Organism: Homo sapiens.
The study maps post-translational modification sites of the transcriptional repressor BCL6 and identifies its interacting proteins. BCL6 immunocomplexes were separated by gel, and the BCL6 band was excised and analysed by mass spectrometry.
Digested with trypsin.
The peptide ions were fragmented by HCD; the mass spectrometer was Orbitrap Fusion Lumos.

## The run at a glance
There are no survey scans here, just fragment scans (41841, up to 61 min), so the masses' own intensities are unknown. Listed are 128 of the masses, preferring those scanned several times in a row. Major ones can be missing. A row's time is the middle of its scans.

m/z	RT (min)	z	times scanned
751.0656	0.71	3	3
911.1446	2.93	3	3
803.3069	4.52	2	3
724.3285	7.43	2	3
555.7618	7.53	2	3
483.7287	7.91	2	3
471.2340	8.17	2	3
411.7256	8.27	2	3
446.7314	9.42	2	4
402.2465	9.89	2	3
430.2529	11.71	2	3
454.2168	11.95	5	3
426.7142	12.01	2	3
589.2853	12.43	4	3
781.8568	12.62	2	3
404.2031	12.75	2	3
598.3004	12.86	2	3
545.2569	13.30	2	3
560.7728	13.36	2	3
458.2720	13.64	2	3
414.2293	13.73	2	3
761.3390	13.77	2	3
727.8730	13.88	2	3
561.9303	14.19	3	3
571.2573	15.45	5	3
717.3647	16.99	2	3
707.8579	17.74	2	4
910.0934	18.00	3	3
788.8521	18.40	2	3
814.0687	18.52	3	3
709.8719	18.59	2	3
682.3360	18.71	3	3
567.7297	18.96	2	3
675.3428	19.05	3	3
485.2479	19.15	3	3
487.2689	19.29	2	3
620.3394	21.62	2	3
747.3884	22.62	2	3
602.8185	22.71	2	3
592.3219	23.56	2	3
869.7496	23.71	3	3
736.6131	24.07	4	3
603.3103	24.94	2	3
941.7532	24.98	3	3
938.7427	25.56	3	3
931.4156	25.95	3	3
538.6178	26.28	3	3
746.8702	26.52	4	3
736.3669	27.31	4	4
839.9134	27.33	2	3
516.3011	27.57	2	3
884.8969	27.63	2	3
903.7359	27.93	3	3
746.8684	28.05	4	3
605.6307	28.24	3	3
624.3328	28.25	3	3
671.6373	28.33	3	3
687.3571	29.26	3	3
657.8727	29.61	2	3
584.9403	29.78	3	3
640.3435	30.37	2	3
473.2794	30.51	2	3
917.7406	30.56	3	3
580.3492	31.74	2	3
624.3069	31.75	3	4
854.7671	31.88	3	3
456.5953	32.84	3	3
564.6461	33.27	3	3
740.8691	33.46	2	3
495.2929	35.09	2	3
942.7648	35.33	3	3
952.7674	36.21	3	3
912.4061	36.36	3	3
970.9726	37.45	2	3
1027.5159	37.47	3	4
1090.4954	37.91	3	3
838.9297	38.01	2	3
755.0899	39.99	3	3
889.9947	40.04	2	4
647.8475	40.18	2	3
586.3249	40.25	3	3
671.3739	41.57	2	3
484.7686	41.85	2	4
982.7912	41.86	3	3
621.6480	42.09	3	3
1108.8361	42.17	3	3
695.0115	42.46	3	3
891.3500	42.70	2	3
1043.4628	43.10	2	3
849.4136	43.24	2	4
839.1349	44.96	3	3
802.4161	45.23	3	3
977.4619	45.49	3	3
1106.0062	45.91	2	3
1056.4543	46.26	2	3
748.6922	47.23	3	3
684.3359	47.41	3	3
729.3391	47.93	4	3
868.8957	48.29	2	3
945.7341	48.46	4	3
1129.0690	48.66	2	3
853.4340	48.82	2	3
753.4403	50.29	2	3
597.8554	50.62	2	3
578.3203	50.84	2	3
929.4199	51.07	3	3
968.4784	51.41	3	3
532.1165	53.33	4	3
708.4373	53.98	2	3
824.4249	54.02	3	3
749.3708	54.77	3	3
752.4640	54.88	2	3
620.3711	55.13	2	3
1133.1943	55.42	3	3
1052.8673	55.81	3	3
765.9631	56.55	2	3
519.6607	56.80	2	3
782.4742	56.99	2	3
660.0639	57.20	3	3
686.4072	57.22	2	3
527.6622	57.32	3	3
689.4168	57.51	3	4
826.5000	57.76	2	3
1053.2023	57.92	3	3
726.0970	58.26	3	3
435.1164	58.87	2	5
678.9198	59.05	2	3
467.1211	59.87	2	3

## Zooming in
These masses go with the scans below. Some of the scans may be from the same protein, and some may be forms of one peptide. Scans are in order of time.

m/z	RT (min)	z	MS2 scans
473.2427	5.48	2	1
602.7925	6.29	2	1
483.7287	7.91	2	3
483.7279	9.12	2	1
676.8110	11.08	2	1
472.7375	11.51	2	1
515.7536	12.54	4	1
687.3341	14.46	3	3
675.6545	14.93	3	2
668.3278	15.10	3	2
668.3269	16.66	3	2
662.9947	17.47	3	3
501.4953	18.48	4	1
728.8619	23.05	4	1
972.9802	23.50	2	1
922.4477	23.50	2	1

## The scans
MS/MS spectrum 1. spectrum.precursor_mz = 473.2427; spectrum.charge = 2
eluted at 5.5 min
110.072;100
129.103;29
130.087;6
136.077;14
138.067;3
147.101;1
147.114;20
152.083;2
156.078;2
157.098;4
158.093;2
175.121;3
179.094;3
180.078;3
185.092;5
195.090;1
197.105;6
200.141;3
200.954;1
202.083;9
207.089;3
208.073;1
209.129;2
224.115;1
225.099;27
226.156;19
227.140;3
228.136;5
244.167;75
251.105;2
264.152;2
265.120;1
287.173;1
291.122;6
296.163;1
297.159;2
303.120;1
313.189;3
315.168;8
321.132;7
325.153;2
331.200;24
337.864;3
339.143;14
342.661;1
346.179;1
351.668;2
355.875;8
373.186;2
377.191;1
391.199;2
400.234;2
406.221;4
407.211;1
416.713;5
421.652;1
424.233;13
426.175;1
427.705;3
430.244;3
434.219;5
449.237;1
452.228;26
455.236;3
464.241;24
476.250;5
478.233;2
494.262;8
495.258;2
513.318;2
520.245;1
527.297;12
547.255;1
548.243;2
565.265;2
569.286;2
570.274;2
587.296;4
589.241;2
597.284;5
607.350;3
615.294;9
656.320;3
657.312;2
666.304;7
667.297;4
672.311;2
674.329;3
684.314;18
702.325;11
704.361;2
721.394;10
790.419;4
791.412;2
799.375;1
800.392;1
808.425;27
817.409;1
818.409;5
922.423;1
Explained peaks: 110.072 -> imm. H, 129.103 -> y1-H2O, 130.087 -> y1-NH3, 136.077 -> imm. Y, 147.114 -> y1, 157.098 -> int(SP-CO), 185.092 -> int(SP), 197.105 -> a2, 200.141 -> int(NI-CO), 202.083 -> int(SN), 207.089 -> b2-H2O, 225.099 -> b2, 226.156 -> y2-H2O, 227.140 -> y2-NH3, 228.136 -> int(NI), 244.167 -> y2, 251.105 -> int(YS), 297.159 -> int(SNI-H2O), 313.189 -> y3-H2O, 315.168 -> int(SNI), 321.132 -> b3-H2O, 331.200 -> y3, 339.143 -> b3, 342.661 -> b6-H2O 2+, 351.668 -> b6 2+, 391.199 -> int(NIY), 424.233 -> a4, 434.219 -> b4-H2O, 452.228 -> b4, 464.241 -> parent-H2O 2+, 476.250 -> y4-H2O, 478.233 -> int(SNIY), 494.262 -> y4, 587.296 -> a5, 597.284 -> b5-H2O, 607.350 -> y5, 615.294 -> b5, 674.329 -> a6, 684.314 -> b6-H2O, 702.325 -> b6, 704.361 -> y6-NH3, 721.394 -> y6, 790.419 -> y7-H2O, 799.375 -> b7, 808.425 -> y7
ID: HSNIYSPK [almost certain, 99%]
Source protein: B-cell lymphoma 6 protein (BCL6, P41182)

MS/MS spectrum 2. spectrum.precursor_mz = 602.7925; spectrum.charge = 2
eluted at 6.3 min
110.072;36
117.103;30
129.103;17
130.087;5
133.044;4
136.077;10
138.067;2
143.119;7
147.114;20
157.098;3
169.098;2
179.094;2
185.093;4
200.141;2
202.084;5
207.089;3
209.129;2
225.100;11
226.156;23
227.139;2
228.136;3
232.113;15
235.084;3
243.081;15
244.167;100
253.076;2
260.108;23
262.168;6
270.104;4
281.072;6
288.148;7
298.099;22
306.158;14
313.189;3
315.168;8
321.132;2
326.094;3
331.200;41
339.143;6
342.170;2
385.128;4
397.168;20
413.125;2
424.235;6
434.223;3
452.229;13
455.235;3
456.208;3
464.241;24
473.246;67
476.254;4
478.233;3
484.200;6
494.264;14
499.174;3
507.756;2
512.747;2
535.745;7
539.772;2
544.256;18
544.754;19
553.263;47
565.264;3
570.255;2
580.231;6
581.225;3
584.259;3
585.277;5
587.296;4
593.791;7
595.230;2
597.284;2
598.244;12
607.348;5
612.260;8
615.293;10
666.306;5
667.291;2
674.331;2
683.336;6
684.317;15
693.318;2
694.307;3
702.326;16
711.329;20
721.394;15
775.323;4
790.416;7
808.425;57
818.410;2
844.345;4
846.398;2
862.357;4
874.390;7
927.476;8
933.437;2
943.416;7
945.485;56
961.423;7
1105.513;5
Relative to scan 1, the neutral mass is about 259.10 Da heavier. Shared peaks include scan 1's y1, y2, y3, y4, y5, y6 and y7. Moved by the same mass: that scan's b2 to 484.200 (b4 here), b3 to 598.244 (b5 here), b4 to 711.329 (b6 here), b5 to 874.390 (b7 here), b6 to 961.423 (b8 here).
Explained peaks: 110.072 -> imm. H, 129.103 -> y1-H2O, 130.087 -> y1-NH3, 133.044 -> imm. C(cam), 136.077 -> imm. Y, 147.114 -> y1, 157.098 -> int(SP-CO), 185.093 -> int(SP), 200.141 -> int(NI-CO), 202.084 -> int(SN), 207.089 -> int(HS-H2O), 225.100 -> int(HS), 226.156 -> y2-H2O, 227.139 -> y2-NH3, 228.136 -> int(NI), 232.113 -> a2, 244.167 -> y2, 260.108 -> b2, 270.104 -> int(C[+57.0215]H-CO), 298.099 -> int(C[+57.0215]H), 313.189 -> y3-H2O, 315.168 -> int(SNI), 321.132 -> int(HSN-H2O), 331.200 -> y3, 339.143 -> int(HSN), 397.168 -> b3, 452.229 -> int(HSNI), 456.208 -> a4, 464.241 -> y8-H2O 2+, 473.246 -> y8 2+, 476.254 -> y4-H2O, 478.233 -> int(SNIY), 484.200 -> b4, 494.264 -> y4, 499.174 -> int(C[+57.0215]HSN), 544.256 -> y9-H2O 2+, 544.754 -> y9-NH3 2+, 553.263 -> y9 2+, 580.231 -> b5-H2O, 593.791 -> parent-H2O 2+, 598.244 -> b5, 607.348 -> y5, 683.336 -> a6, 693.318 -> b6-H2O, 694.307 -> b6-NH3, 711.329 -> b6, 721.394 -> y6, 790.416 -> y7-H2O, 808.425 -> y7, 846.398 -> a7, 874.390 -> b7, 927.476 -> y8-H2O, 933.437 -> a8, 943.416 -> b8-H2O, 945.485 -> y8, 961.423 -> b8, 1105.513 -> y9
ID: VC[+57.0215]HSNIYSPK [almost certain, 99%]
Source protein: B-cell lymphoma 6 protein (BCL6, P41182)

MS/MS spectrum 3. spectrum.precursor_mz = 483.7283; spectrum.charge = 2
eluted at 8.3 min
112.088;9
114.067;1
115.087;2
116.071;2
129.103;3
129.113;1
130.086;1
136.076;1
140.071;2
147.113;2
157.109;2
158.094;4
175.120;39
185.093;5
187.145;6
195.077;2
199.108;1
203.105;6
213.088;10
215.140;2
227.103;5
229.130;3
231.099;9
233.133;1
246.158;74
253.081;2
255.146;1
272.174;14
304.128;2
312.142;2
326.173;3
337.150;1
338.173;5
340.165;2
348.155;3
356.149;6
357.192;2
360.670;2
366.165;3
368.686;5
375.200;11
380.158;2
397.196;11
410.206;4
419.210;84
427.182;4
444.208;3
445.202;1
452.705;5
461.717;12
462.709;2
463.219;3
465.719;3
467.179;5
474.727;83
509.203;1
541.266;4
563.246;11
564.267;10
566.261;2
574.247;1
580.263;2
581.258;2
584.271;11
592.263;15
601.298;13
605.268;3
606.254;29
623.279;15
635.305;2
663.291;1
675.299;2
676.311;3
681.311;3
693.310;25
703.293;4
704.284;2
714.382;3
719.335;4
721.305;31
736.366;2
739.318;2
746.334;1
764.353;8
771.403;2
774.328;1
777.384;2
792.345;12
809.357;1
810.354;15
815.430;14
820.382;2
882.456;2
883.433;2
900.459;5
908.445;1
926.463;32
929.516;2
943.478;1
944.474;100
Explained peaks: 112.088 -> imm. R-NH3, 129.113 -> imm. R, 157.109 -> y1-H2O, 158.094 -> y1-NH3, 175.120 -> y1, 229.130 -> y2-NH3, 246.158 -> y2, 253.081 -> b2, 338.173 -> a3, 348.155 -> b3-H2O, 356.149 -> int(PEE), 357.192 -> y3-H2O, 366.165 -> b3, 375.200 -> y3, 427.182 -> int(PEEA), 463.219 -> b4, 474.727 -> parent-H2O 2+, 564.267 -> a5, 574.247 -> b5-H2O, 584.271 -> y5-NH3, 592.263 -> b5, 601.298 -> y5, 693.310 -> a6, 703.293 -> b6-H2O, 714.382 -> y6, 721.305 -> b6, 764.353 -> a7, 774.328 -> b7-H2O, 792.345 -> b7, 815.430 -> y7
ID: ETIPEEAR plus a sodium ion in place of a proton (+21.982 Da), site not determined [highly likely, 90%]
Source protein: B-cell lymphoma 6 protein (BCL6, P41182)

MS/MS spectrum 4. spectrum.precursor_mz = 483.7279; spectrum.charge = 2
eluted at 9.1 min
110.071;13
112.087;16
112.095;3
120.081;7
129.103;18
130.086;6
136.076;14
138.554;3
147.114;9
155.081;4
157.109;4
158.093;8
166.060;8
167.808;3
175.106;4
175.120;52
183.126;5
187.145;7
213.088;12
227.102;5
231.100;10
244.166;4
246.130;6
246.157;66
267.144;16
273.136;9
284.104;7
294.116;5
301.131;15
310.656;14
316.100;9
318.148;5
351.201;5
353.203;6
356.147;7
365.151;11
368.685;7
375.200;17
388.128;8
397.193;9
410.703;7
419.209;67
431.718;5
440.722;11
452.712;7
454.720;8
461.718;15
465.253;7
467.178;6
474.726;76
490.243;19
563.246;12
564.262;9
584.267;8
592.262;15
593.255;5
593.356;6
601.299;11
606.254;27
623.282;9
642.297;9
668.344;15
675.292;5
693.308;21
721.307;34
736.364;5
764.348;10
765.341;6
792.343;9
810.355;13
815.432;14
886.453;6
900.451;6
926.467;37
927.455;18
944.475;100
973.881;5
The same precursor as scan 3. A modification may sit on another residue here, which would move the fragments between the two sites. Shared peaks include scan 3's b5, b6, b7, y1, y2 and y3.
Explained peaks: 112.087 -> imm. R-NH3, 157.109 -> y1-H2O, 158.093 -> y1-NH3, 175.120 -> y1, 213.088 -> b2-H2O, 231.100 -> b2, 246.157 -> y2, 368.685 -> y6 2+, 375.200 -> y3, 419.209 -> y7 2+, 474.726 -> parent-H2O 2+, 592.262 -> b5, 606.254 -> y5-NH3, 623.282 -> y5, 693.308 -> a6, 721.307 -> b6, 736.364 -> y6, 764.348 -> a7, 792.343 -> b7
ID: ETIPEEAR with a sodium ion in place of a proton (+21.982 Da); the site is not settled [highly likely, 90%]
Source protein: B-cell lymphoma 6 protein (BCL6, P41182)

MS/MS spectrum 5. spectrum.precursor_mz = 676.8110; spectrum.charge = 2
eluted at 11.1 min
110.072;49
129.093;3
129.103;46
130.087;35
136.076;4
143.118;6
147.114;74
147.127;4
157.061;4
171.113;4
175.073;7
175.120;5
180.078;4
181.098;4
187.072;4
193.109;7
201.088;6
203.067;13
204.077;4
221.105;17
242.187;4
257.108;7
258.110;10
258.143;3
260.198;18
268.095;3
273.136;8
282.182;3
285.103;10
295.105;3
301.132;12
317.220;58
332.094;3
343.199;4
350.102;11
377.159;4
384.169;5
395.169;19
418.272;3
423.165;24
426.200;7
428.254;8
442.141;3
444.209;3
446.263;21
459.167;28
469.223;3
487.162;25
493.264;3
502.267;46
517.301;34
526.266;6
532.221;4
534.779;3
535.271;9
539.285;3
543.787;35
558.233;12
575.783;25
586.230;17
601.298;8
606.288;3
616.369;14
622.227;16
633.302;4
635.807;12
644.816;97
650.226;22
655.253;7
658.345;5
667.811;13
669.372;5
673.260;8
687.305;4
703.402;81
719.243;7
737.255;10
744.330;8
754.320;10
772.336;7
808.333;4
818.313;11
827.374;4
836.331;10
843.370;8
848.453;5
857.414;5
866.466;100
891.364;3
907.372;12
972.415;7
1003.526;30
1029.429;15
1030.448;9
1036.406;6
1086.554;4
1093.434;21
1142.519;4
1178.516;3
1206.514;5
Explained peaks: 110.072 -> imm. H, 129.103 -> y1-H2O, 130.087 -> y1-NH3, 136.076 -> imm. Y, 143.118 -> int(VA-CO), 147.114 -> y1, 171.113 -> int(VA), 175.073 -> a2, 187.072 -> int(EG), 201.088 -> int(AE), 203.067 -> b2, 242.187 -> y2-H2O, 257.108 -> int(M[+15.9949]H-CO), 258.110 -> int(AEG), 260.198 -> y2, 273.136 -> int(HY-CO), 285.103 -> int(M[+15.9949]H), 301.132 -> int(HY), 317.220 -> y3, 332.094 -> b3-H2O, 343.199 -> y7-H2O 2+, 350.102 -> b3, 423.165 -> b4-CH4SO, 428.254 -> y4-H2O, 446.263 -> y4, 459.167 -> a4, 487.162 -> b4, 493.264 -> y9-H2O 2+, 502.267 -> y9 2+, 517.301 -> y5, 543.787 -> y10-CH4SO 2+, 575.783 -> y10 2+, 586.230 -> b5-CH4SO, 601.298 -> y11-CH4SO 2+, 616.369 -> y6, 633.302 -> y11 2+, 644.816 -> parent-CH4SO 2+, 650.226 -> b5, 667.811 -> parent-H2O 2+, 673.260 -> b6-CH4SO, 703.402 -> y7, 719.243 -> b6-H2O, 737.255 -> b6, 808.333 -> a7, 818.313 -> b7-H2O, 836.331 -> b7, 843.370 -> b8-CH4SO, 848.453 -> y8-H2O, 866.466 -> y8, 907.372 -> b8, 972.415 -> b9-CH4SO, 1003.526 -> y9, 1029.429 -> b10-CH4SO, 1036.406 -> b9, 1093.434 -> b10, 1142.519 -> b11-CH4SO, 1178.516 -> a11, 1206.514 -> b11
ID: SDM[+15.9949]HYSVAEGLK [almost certain, 99%]
Source protein: B-cell lymphoma 6 protein (BCL6, P41182)

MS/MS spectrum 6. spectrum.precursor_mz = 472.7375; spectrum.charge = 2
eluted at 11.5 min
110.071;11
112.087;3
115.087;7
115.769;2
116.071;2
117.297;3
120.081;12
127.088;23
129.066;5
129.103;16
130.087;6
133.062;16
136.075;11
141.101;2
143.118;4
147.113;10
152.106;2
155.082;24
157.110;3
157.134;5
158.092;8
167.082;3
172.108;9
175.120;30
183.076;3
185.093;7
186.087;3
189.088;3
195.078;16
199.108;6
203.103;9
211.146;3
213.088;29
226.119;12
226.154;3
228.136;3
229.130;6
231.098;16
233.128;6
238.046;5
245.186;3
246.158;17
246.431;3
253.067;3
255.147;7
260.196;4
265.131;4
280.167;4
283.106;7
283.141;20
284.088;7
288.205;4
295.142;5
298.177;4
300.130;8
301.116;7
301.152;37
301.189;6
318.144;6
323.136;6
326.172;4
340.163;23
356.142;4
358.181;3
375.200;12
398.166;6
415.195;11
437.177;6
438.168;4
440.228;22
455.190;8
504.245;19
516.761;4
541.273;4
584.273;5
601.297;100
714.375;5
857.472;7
Relative to scan 4, this peptide measures about 21.98 Da lighter. Recurring here: scan 4's b2, y1, y2 and y3. Moved by the same mass: scan 4's y5 to 601.297, y6 to 714.375.
Explained peaks: 112.087 -> imm. R-NH3, 157.110 -> y1-H2O, 158.092 -> y1-NH3, 175.120 -> y1, 203.103 -> a2, 213.088 -> b2-H2O, 229.130 -> y2-NH3, 231.098 -> b2, 246.158 -> y2, 301.152 -> y5 2+, 326.172 -> b3-H2O, 375.200 -> y3, 504.245 -> y4, 584.273 -> y5-NH3, 601.297 -> y5, 714.375 -> y6
ID: ETIPEEAR [almost certain, 99%]
Source protein: B-cell lymphoma 6 protein (BCL6, P41182)

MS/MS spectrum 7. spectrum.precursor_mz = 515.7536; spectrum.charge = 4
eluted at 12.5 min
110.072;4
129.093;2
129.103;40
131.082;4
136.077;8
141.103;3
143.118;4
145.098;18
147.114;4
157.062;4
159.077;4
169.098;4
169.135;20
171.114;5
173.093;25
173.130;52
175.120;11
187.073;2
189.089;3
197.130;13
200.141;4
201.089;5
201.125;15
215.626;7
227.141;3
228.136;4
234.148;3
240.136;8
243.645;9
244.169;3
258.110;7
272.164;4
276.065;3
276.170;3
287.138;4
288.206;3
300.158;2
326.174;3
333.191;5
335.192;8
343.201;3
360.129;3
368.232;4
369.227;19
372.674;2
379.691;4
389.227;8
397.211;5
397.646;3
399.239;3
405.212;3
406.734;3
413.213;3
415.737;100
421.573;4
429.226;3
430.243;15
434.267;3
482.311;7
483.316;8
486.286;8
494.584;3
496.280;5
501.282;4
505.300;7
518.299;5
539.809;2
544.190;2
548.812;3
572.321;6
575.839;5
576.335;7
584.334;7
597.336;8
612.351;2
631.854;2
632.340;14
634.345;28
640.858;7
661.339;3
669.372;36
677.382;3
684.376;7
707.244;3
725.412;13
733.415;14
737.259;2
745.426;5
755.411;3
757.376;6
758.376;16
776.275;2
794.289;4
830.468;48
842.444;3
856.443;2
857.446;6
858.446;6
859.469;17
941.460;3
Explained peaks: 110.072 -> imm. H, 136.077 -> imm. Y, 175.120 -> y1, 215.626 -> y4 2+, 333.191 -> y3, 335.192 -> y7 2+, 397.646 -> b6 2+, 399.239 -> y8 2+, 413.213 -> y4-NH3, 430.243 -> y4, 501.282 -> y5, 539.809 -> y11-H2O 2+, 544.190 -> b4, 548.812 -> y11 2+, 572.321 -> y6, 584.334 -> y12 2+, 669.372 -> y7, 677.382 -> y14 2+, 707.244 -> b5, 776.275 -> b6-H2O, 794.289 -> b6
ID: [+57.0215]-SDM[+15.9949]HYSVAEGLKPAAPSAR [about even, 40%] / SDM[+15.9949]H[+57.0215]YSVAEGLKPAAPSAR [less likely, 20%] / SD[+57.0215]M[+15.9949]HYSVAEGLKPAAPSAR [less likely, 10%]
Source protein: B-cell lymphoma 6 protein (BCL6, P41182), if the peptide is right

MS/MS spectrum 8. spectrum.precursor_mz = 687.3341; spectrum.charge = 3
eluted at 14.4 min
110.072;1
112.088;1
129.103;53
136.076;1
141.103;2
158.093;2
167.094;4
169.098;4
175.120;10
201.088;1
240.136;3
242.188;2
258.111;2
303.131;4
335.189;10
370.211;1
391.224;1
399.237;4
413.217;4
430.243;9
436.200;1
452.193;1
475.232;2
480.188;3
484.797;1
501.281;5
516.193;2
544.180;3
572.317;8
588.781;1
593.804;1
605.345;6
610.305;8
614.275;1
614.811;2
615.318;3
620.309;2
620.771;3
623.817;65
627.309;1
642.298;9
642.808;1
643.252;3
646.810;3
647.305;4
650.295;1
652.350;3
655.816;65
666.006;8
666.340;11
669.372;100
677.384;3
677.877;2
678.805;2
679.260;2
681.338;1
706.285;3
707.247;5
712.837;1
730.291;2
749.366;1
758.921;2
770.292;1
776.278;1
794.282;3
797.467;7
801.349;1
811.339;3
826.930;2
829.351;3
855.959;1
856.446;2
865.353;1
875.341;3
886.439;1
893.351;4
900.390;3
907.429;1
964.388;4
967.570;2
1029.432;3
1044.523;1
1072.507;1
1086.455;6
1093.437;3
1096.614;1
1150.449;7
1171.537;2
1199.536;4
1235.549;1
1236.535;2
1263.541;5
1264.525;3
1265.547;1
Explained peaks: 110.072 -> imm. H, 112.088 -> imm. R-NH3, 136.076 -> imm. Y, 158.093 -> y1-NH3, 175.120 -> y1, 240.136 -> int(PAA), 258.111 -> int(AEG), 335.189 -> y7 2+, 399.237 -> y8 2+, 413.217 -> y4-NH3, 430.243 -> y4, 480.188 -> b4-CH4SO, 501.281 -> y5, 516.193 -> a4, 544.180 -> b4, 572.317 -> y6, 643.252 -> b5-CH4SO, 652.350 -> y7-NH3, 666.006 -> parent-CH4SO 3+, 666.340 -> parent-CH4SO 3+ isotope, 669.372 -> y7, 677.384 -> y14 2+, 681.338 -> parent-H2O 3+, 707.247 -> b5, 758.921 -> y15 2+, 776.278 -> b6-H2O, 794.282 -> b6, 797.467 -> y8, 829.351 -> b7-CH4SO, 855.959 -> y16 2+, 865.353 -> a7, 875.341 -> b7-H2O, 893.351 -> b7, 900.390 -> b8-CH4SO, 964.388 -> b8, 967.570 -> y10, 1029.432 -> b9-CH4SO, 1086.455 -> b10-CH4SO, 1093.437 -> b9, 1096.614 -> y11, 1150.449 -> b10, 1199.536 -> b11-CH4SO, 1235.549 -> a11, 1263.541 -> b11
ID: SDM[+15.9949]H[+57.0215]YSVAEGLKPAAPSAR [more likely than not, 75%] / [+57.0215]-SDM[+15.9949]HYSVAEGLKPAAPSAR [less likely, 10%] / SD[+57.0215]M[+15.9949]HYSVAEGLKPAAPSAR [less likely, 5%]
Source protein: B-cell lymphoma 6 protein (BCL6, P41182)

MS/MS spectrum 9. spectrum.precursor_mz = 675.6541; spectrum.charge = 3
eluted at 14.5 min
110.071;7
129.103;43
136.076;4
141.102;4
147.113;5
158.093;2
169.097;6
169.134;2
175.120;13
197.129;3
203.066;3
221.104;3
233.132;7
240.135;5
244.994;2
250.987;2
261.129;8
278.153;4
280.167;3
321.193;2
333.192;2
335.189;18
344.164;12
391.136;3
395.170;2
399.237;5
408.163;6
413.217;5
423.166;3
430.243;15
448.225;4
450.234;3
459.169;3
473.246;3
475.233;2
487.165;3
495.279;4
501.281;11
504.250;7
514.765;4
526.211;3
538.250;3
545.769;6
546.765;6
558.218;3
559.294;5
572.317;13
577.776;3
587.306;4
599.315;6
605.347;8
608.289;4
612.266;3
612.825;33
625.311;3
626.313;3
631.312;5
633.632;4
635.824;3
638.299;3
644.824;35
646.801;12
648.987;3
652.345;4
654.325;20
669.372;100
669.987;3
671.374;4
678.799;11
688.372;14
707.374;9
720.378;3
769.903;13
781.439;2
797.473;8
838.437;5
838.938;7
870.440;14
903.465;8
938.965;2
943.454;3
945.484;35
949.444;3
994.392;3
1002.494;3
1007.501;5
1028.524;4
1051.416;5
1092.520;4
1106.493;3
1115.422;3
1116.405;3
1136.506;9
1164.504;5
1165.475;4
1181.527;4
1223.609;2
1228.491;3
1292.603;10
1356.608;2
Relative to scan 5, the neutral mass is about 672.33 Da heavier. The peaks in common include scan 5's b2 and b4. Moved by the same mass, divided by the ion's charge: that scan's y9 2+ to 838.437 (y16 2+ here).
Explained peaks: 110.071 -> imm. H, 136.076 -> imm. Y, 158.093 -> y1-NH3, 175.120 -> y1, 203.066 -> b2, 240.135 -> int(PAA), 278.153 -> y6-NH3 2+, 333.192 -> y3, 335.189 -> y7 2+, 399.237 -> y8 2+, 413.217 -> y4-NH3, 423.166 -> b4-CH4SO, 430.243 -> y4, 450.234 -> int(E[+21.9819]GLK), 459.169 -> a4, 487.165 -> b4, 501.281 -> y5, 558.218 -> b10 2+, 559.294 -> y16 3+, 572.317 -> y6, 652.345 -> y7-NH3, 654.325 -> parent-CH4SO 3+, 669.372 -> y7, 669.987 -> parent-NH3 3+, 678.799 -> b12 2+, 688.372 -> y14 2+, 769.903 -> y15 2+, 797.473 -> y8, 838.437 -> y16 2+, 838.938 -> y16 2+ isotope, 994.392 -> b9-CH4SO, 1051.416 -> b10-CH4SO, 1115.422 -> b10, 1164.504 -> b11-CH4SO, 1228.491 -> b11, 1292.603 -> b12-CH4SO, 1356.608 -> b12
ID: SDM[+15.9949]HYSVAEGLKPAAPSAR and a sodium ion in place of a proton (+21.982 Da), position not fixed by the fragments [highly likely, 90%]
Source protein: B-cell lymphoma 6 protein (BCL6, P41182)

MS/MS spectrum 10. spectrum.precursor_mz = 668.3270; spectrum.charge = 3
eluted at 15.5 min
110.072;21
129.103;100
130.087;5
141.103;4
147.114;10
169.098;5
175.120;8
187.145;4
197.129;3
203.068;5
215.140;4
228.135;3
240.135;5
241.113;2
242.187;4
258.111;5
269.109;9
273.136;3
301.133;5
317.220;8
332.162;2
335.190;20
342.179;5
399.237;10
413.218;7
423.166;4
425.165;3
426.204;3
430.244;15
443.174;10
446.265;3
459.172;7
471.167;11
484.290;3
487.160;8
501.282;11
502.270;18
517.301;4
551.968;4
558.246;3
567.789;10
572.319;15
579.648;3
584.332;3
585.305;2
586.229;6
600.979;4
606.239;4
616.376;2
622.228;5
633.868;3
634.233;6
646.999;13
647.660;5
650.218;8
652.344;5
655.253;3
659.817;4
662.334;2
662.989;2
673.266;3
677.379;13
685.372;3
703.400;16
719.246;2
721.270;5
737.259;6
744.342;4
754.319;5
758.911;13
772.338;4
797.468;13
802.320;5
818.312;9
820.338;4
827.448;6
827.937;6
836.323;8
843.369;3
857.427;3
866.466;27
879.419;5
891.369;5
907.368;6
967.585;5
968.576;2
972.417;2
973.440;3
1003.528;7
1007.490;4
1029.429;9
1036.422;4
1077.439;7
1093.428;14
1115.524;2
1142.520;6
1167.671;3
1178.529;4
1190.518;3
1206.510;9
Against scan 9, this peptide measures about 21.98 Da lighter. Shared peaks include that scan's b4, y1, y4, y5, y6, y7 2+, y8 and y8 2+. Moved by the same mass, divided by the ion's charge: scan 9's b10 to 1093.428, b11 to 1206.510, y14 2+ to 677.379, y15 2+ to 758.911, y16 2+ to 827.448.
Explained peaks: 110.072 -> imm. H, 175.120 -> y1, 203.068 -> b2, 240.135 -> int(PAA), 258.111 -> int(AEG), 335.190 -> y7 2+, 399.237 -> y8 2+, 413.218 -> y4-NH3, 423.166 -> b4-CH4SO, 430.244 -> y4, 459.172 -> a4, 484.290 -> y10 2+, 487.160 -> b4, 501.282 -> y5, 551.968 -> y16 3+, 572.319 -> y6, 584.332 -> y12 2+, 586.229 -> b5-CH4SO, 600.979 -> y17 3+, 622.228 -> a5, 633.868 -> y13 2+, 646.999 -> parent-CH4SO 3+, 650.218 -> b5, 652.344 -> y7-NH3, 662.334 -> parent-H2O 3+, 673.266 -> b6-CH4SO, 677.379 -> y14 2+, 719.246 -> b6-H2O, 737.259 -> b6, 758.911 -> y15 2+, 797.468 -> y8, 818.312 -> b7-H2O, 827.448 -> y16 2+, 836.323 -> b7, 843.369 -> b8-CH4SO, 879.419 -> b17 2+, 907.368 -> b8, 967.585 -> y10, 972.417 -> b9-CH4SO, 1029.429 -> b10-CH4SO, 1036.422 -> b9, 1093.428 -> b10, 1142.520 -> b11-CH4SO, 1167.671 -> y12, 1178.529 -> a11, 1206.510 -> b11
ID: SDM[+15.9949]HYSVAEGLKPAAPSAR [almost certain, 99%]
Source protein: B-cell lymphoma 6 protein (BCL6, P41182)

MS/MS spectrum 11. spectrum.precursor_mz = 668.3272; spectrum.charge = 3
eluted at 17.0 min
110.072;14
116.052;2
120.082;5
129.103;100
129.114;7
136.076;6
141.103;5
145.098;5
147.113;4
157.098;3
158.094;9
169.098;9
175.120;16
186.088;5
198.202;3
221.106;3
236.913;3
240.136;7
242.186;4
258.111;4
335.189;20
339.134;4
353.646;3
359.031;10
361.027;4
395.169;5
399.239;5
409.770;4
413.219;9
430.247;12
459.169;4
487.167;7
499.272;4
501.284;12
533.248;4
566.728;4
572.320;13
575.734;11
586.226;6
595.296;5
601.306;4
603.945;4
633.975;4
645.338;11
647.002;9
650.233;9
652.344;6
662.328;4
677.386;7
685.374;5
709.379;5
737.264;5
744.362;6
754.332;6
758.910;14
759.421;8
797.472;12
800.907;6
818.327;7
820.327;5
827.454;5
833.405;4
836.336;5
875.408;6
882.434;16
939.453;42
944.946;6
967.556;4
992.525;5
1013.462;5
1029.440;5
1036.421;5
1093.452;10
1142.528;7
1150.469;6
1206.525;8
The same precursor as scan 10, but 2 min later. The peaks in common include that scan's y5, y6, y7 2+, y8, y8 2+, y14 2+, y15 2+ and y16 2+.
Explained peaks: 110.072 -> imm. H, 129.114 -> imm. R, 136.076 -> imm. Y, 158.094 -> y1-NH3, 175.120 -> y1, 240.136 -> int(PAA), 258.111 -> int(AEG), 335.189 -> y7 2+, 399.239 -> y8 2+, 413.219 -> y4-NH3, 430.247 -> y4, 459.169 -> a4, 487.167 -> b4, 501.284 -> y5, 572.320 -> y6, 647.002 -> parent-CH4SO 3+, 650.233 -> b5, 652.344 -> y7-NH3, 662.328 -> parent-H2O 3+, 677.386 -> y14 2+, 737.264 -> b6, 758.910 -> y15 2+, 797.472 -> y8, 818.327 -> b7-H2O, 827.454 -> y16 2+, 836.336 -> b7, 1029.440 -> b10-CH4SO, 1036.421 -> b9, 1093.452 -> b10, 1142.528 -> b11-CH4SO, 1206.525 -> b11
ID: SDM[+15.9949]HYSVAEGLKPAAPSAR [almost certain, 99%]
Source protein: B-cell lymphoma 6 protein (BCL6, P41182)

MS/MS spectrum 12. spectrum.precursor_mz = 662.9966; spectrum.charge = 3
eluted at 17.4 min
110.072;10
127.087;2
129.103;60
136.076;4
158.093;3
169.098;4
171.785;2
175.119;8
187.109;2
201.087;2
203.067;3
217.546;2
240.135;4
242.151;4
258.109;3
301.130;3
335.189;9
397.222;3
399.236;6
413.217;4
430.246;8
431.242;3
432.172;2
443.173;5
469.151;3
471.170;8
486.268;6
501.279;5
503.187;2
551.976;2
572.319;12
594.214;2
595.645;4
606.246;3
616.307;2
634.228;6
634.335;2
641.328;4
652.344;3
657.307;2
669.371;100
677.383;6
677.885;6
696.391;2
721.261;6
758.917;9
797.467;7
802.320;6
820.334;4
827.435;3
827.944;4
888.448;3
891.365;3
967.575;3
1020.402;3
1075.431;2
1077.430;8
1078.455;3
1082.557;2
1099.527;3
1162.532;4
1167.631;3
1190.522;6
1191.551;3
Against scan 10, this peptide measures about 15.99 Da lighter. Recurring here: scan 10's y6, y7 2+, y8, y8 2+, y10, y14 2+, y15 2+ and y16 2+. Shifted by that mass: that scan's b4 to 471.170, b5 to 634.228, b6 to 721.261, b7 to 820.334, b8 to 891.365.
Explained peaks: 110.072 -> imm. H, 136.076 -> imm. Y, 158.093 -> y1-NH3, 169.098 -> int(PA), 175.119 -> y1, 187.109 -> int(SV), 201.087 -> int(AE), 203.067 -> b2, 240.135 -> int(PAA), 258.109 -> int(AEG), 301.130 -> int(HY), 335.189 -> y7 2+, 399.236 -> y8 2+, 413.217 -> y4-NH3, 430.246 -> y4, 432.172 -> int(MHY), 443.173 -> a4, 471.170 -> b4, 501.279 -> y5, 572.319 -> y6, 595.645 -> y17 3+, 634.228 -> b5, 652.344 -> y7-NH3, 657.307 -> parent-NH3 3+, 669.371 -> y7, 677.383 -> y14 2+, 677.885 -> y14 2+ isotope, 721.261 -> b6, 758.917 -> y15 2+, 797.467 -> y8, 802.320 -> b7-H2O, 820.334 -> b7, 827.435 -> y16 2+, 827.944 -> y16 2+ isotope, 891.365 -> b8, 967.575 -> y10, 1020.402 -> b9, 1077.430 -> b10, 1167.631 -> y12, 1190.522 -> b11
ID: SDMHYSVAEGLKPAAPSAR [almost certain, 99%]
Source protein: B-cell lymphoma 6 protein (BCL6, P41182)

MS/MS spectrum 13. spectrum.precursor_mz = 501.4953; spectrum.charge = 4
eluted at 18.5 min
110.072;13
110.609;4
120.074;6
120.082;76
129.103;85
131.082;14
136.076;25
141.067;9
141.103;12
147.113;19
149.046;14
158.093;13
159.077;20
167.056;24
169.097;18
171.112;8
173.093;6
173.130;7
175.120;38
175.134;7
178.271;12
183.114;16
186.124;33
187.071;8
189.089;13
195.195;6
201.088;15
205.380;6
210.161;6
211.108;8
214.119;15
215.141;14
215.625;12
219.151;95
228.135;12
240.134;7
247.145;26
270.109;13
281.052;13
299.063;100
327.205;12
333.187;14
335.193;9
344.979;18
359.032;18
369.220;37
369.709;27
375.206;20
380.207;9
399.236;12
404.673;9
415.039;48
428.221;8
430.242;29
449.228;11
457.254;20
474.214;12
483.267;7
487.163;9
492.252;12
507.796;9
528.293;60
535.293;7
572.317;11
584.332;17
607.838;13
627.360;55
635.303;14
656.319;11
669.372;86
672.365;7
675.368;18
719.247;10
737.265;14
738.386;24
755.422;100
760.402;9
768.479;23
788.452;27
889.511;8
The same neutral mass as scan 10, in a different charge state, but 3 min later. The peaks in common include that scan's b4, b6, y1, y4, y6, y7 2+, y8 2+ and y12 2+.
Explained peaks: 110.072 -> imm. H, 136.076 -> imm. Y, 158.093 -> y1-NH3, 175.120 -> y1, 215.625 -> y4 2+, 333.187 -> y3, 335.193 -> y7 2+, 399.236 -> y8 2+, 430.242 -> y4, 483.267 -> y5-H2O, 487.163 -> b4, 572.317 -> y6, 584.332 -> y12 2+, 669.372 -> y7, 719.247 -> b6-H2O, 737.265 -> b6
ID: SDM[+15.9949]HYSVAEGLKPAAPSAR [almost certain, 98%]
Source protein: B-cell lymphoma 6 protein (BCL6, P41182)

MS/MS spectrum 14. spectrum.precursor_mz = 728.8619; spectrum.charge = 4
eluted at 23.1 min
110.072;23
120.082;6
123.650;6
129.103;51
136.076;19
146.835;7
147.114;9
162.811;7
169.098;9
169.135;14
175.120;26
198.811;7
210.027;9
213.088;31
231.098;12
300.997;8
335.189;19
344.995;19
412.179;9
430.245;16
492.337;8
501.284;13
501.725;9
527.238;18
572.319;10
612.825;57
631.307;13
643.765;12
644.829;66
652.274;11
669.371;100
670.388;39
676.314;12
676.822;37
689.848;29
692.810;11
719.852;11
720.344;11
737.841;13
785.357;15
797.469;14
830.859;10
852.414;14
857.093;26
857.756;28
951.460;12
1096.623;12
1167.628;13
Against scan 12, the neutral mass is about 925.45 Da heavier. Shared peaks include that scan's y1, y4, y5, y6, y7, y7 2+ and y8.
Explained peaks: 110.072 -> imm. H, 136.076 -> imm. Y, 175.120 -> y1, 213.088 -> b2-H2O, 231.098 -> b2, 335.189 -> y7 2+, 430.245 -> y4, 501.284 -> y5, 572.319 -> y6, 669.371 -> y7, 797.469 -> y8, 857.093 -> y24 3+, 1096.623 -> y11
ID: ETIPEEARSDMHYSVAEGLKPAAPSAR [highly likely, 90%]
Source protein: B-cell lymphoma 6 protein (BCL6, P41182)

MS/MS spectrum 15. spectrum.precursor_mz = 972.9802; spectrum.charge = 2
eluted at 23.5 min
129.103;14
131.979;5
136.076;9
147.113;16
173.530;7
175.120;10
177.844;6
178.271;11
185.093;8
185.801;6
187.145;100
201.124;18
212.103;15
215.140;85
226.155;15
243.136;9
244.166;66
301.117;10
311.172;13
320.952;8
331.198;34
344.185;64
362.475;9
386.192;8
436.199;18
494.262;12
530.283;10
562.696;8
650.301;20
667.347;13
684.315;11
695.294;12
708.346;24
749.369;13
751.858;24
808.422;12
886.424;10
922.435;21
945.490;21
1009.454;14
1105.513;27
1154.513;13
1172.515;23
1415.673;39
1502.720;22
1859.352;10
Compared with scan 2, the neutral mass is about 740.38 Da heavier. Recurring here: that scan's y1, y2, y3, y4, y7, y8 and y9.
Explained peaks: 129.103 -> y1-H2O, 136.076 -> imm. Y, 147.113 -> y1, 185.093 -> int(SP), 187.145 -> a2, 212.103 -> int(PN), 215.140 -> b2, 226.155 -> y2-H2O, 243.136 -> int(LE), 244.166 -> y2, 311.172 -> int(PNV), 331.198 -> y3, 344.185 -> b3, 494.262 -> y4, 530.283 -> b5, 695.294 -> int(PNVC[+57.0215]HS), 708.346 -> y12 2+, 751.858 -> y13 2+, 808.422 -> y7, 945.490 -> y8, 1105.513 -> y9, 1415.673 -> y12, 1502.720 -> y13
ID: TLEVSPNVC[+57.0215]HSNIYSPK [almost certain, 99%]
Source protein: B-cell lymphoma 6 protein (BCL6, P41182)

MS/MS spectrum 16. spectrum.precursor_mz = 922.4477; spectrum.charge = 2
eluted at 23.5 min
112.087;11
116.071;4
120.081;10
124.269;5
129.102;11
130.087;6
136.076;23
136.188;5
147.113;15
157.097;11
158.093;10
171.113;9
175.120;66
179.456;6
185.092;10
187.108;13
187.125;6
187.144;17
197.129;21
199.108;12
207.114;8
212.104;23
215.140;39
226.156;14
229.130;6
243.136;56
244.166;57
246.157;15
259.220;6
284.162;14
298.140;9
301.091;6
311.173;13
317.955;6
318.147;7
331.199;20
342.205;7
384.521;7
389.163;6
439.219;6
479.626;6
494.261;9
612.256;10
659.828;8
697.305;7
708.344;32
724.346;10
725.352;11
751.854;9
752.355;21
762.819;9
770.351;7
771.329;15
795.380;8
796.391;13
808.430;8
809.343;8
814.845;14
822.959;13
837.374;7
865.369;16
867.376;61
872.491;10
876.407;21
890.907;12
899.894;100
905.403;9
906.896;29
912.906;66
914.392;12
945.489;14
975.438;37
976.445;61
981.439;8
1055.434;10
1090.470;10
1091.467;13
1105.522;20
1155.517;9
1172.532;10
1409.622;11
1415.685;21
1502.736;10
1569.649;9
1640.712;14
Compared with scan 15, the neutral mass is about 101.06 Da lighter. Recurring here: scan 15's y4, y7, y8, y9, y12, y12 2+, y13 and y13 2+.
Explained peaks: 129.102 -> y1-H2O, 130.087 -> y1-NH3, 136.076 -> imm. Y, 147.113 -> y1, 215.140 -> a2, 226.156 -> y2-H2O, 243.136 -> b2, 244.166 -> y2, 284.162 -> int(VSP), 311.173 -> int(PNV), 331.199 -> y3, 342.205 -> b3, 494.261 -> y4, 659.828 -> y11 2+, 708.344 -> y12 2+, 751.854 -> y13 2+, 808.430 -> y7, 945.489 -> y8, 1105.522 -> y9, 1415.685 -> y12, 1502.736 -> y13
ID: LEVSPNVC[+57.0215]HSNIYSPK [highly likely, 90%]
Source protein: B-cell lymphoma 6 protein (BCL6, P41182)

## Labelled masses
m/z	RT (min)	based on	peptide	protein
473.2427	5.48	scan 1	HSNIYSPK	BCL6
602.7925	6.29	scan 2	VC[+57.0215]HSNIYSPK	BCL6
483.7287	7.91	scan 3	ETIPEEAR, carrying a sodium ion in place of a proton (+21.982 Da) at an undetermined site	BCL6
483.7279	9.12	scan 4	ETIPEEAR plus a sodium ion in place of a proton (+21.982 Da), site not determined	BCL6
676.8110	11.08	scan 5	SDM[+15.9949]HYSVAEGLK	BCL6
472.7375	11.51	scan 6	ETIPEEAR	BCL6
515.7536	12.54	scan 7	[+57.0215]-SDM[+15.9949]HYSVAEGLKPAAPSAR (only a guess)	BCL6, if the peptide is right
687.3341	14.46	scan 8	SDM[+15.9949]H[+57.0215]YSVAEGLKPAAPSAR (site uncertain)	BCL6
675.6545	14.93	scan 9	SDM[+15.9949]HYSVAEGLKPAAPSAR plus a sodium ion in place of a proton (+21.982 Da), site not determined	BCL6
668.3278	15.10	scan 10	SDM[+15.9949]HYSVAEGLKPAAPSAR	BCL6
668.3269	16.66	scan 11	SDM[+15.9949]HYSVAEGLKPAAPSAR	BCL6
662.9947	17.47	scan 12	SDMHYSVAEGLKPAAPSAR	BCL6
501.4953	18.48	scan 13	SDM[+15.9949]HYSVAEGLKPAAPSAR	BCL6
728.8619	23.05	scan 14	ETIPEEARSDMHYSVAEGLKPAAPSAR	BCL6
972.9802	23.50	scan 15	TLEVSPNVC[+57.0215]HSNIYSPK	BCL6
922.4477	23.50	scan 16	LEVSPNVC[+57.0215]HSNIYSPK	BCL6

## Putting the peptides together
- Scans 1, 2, 3, 4, 5, 6, 8, 9, 10, 11, 12, 13, 14, 15 and 16: 8 peptides of B-cell lymphoma 6 protein (BCL6, P41182). These scans cover residues 246-289 of its 706 residues. Scan 7 may belong here too.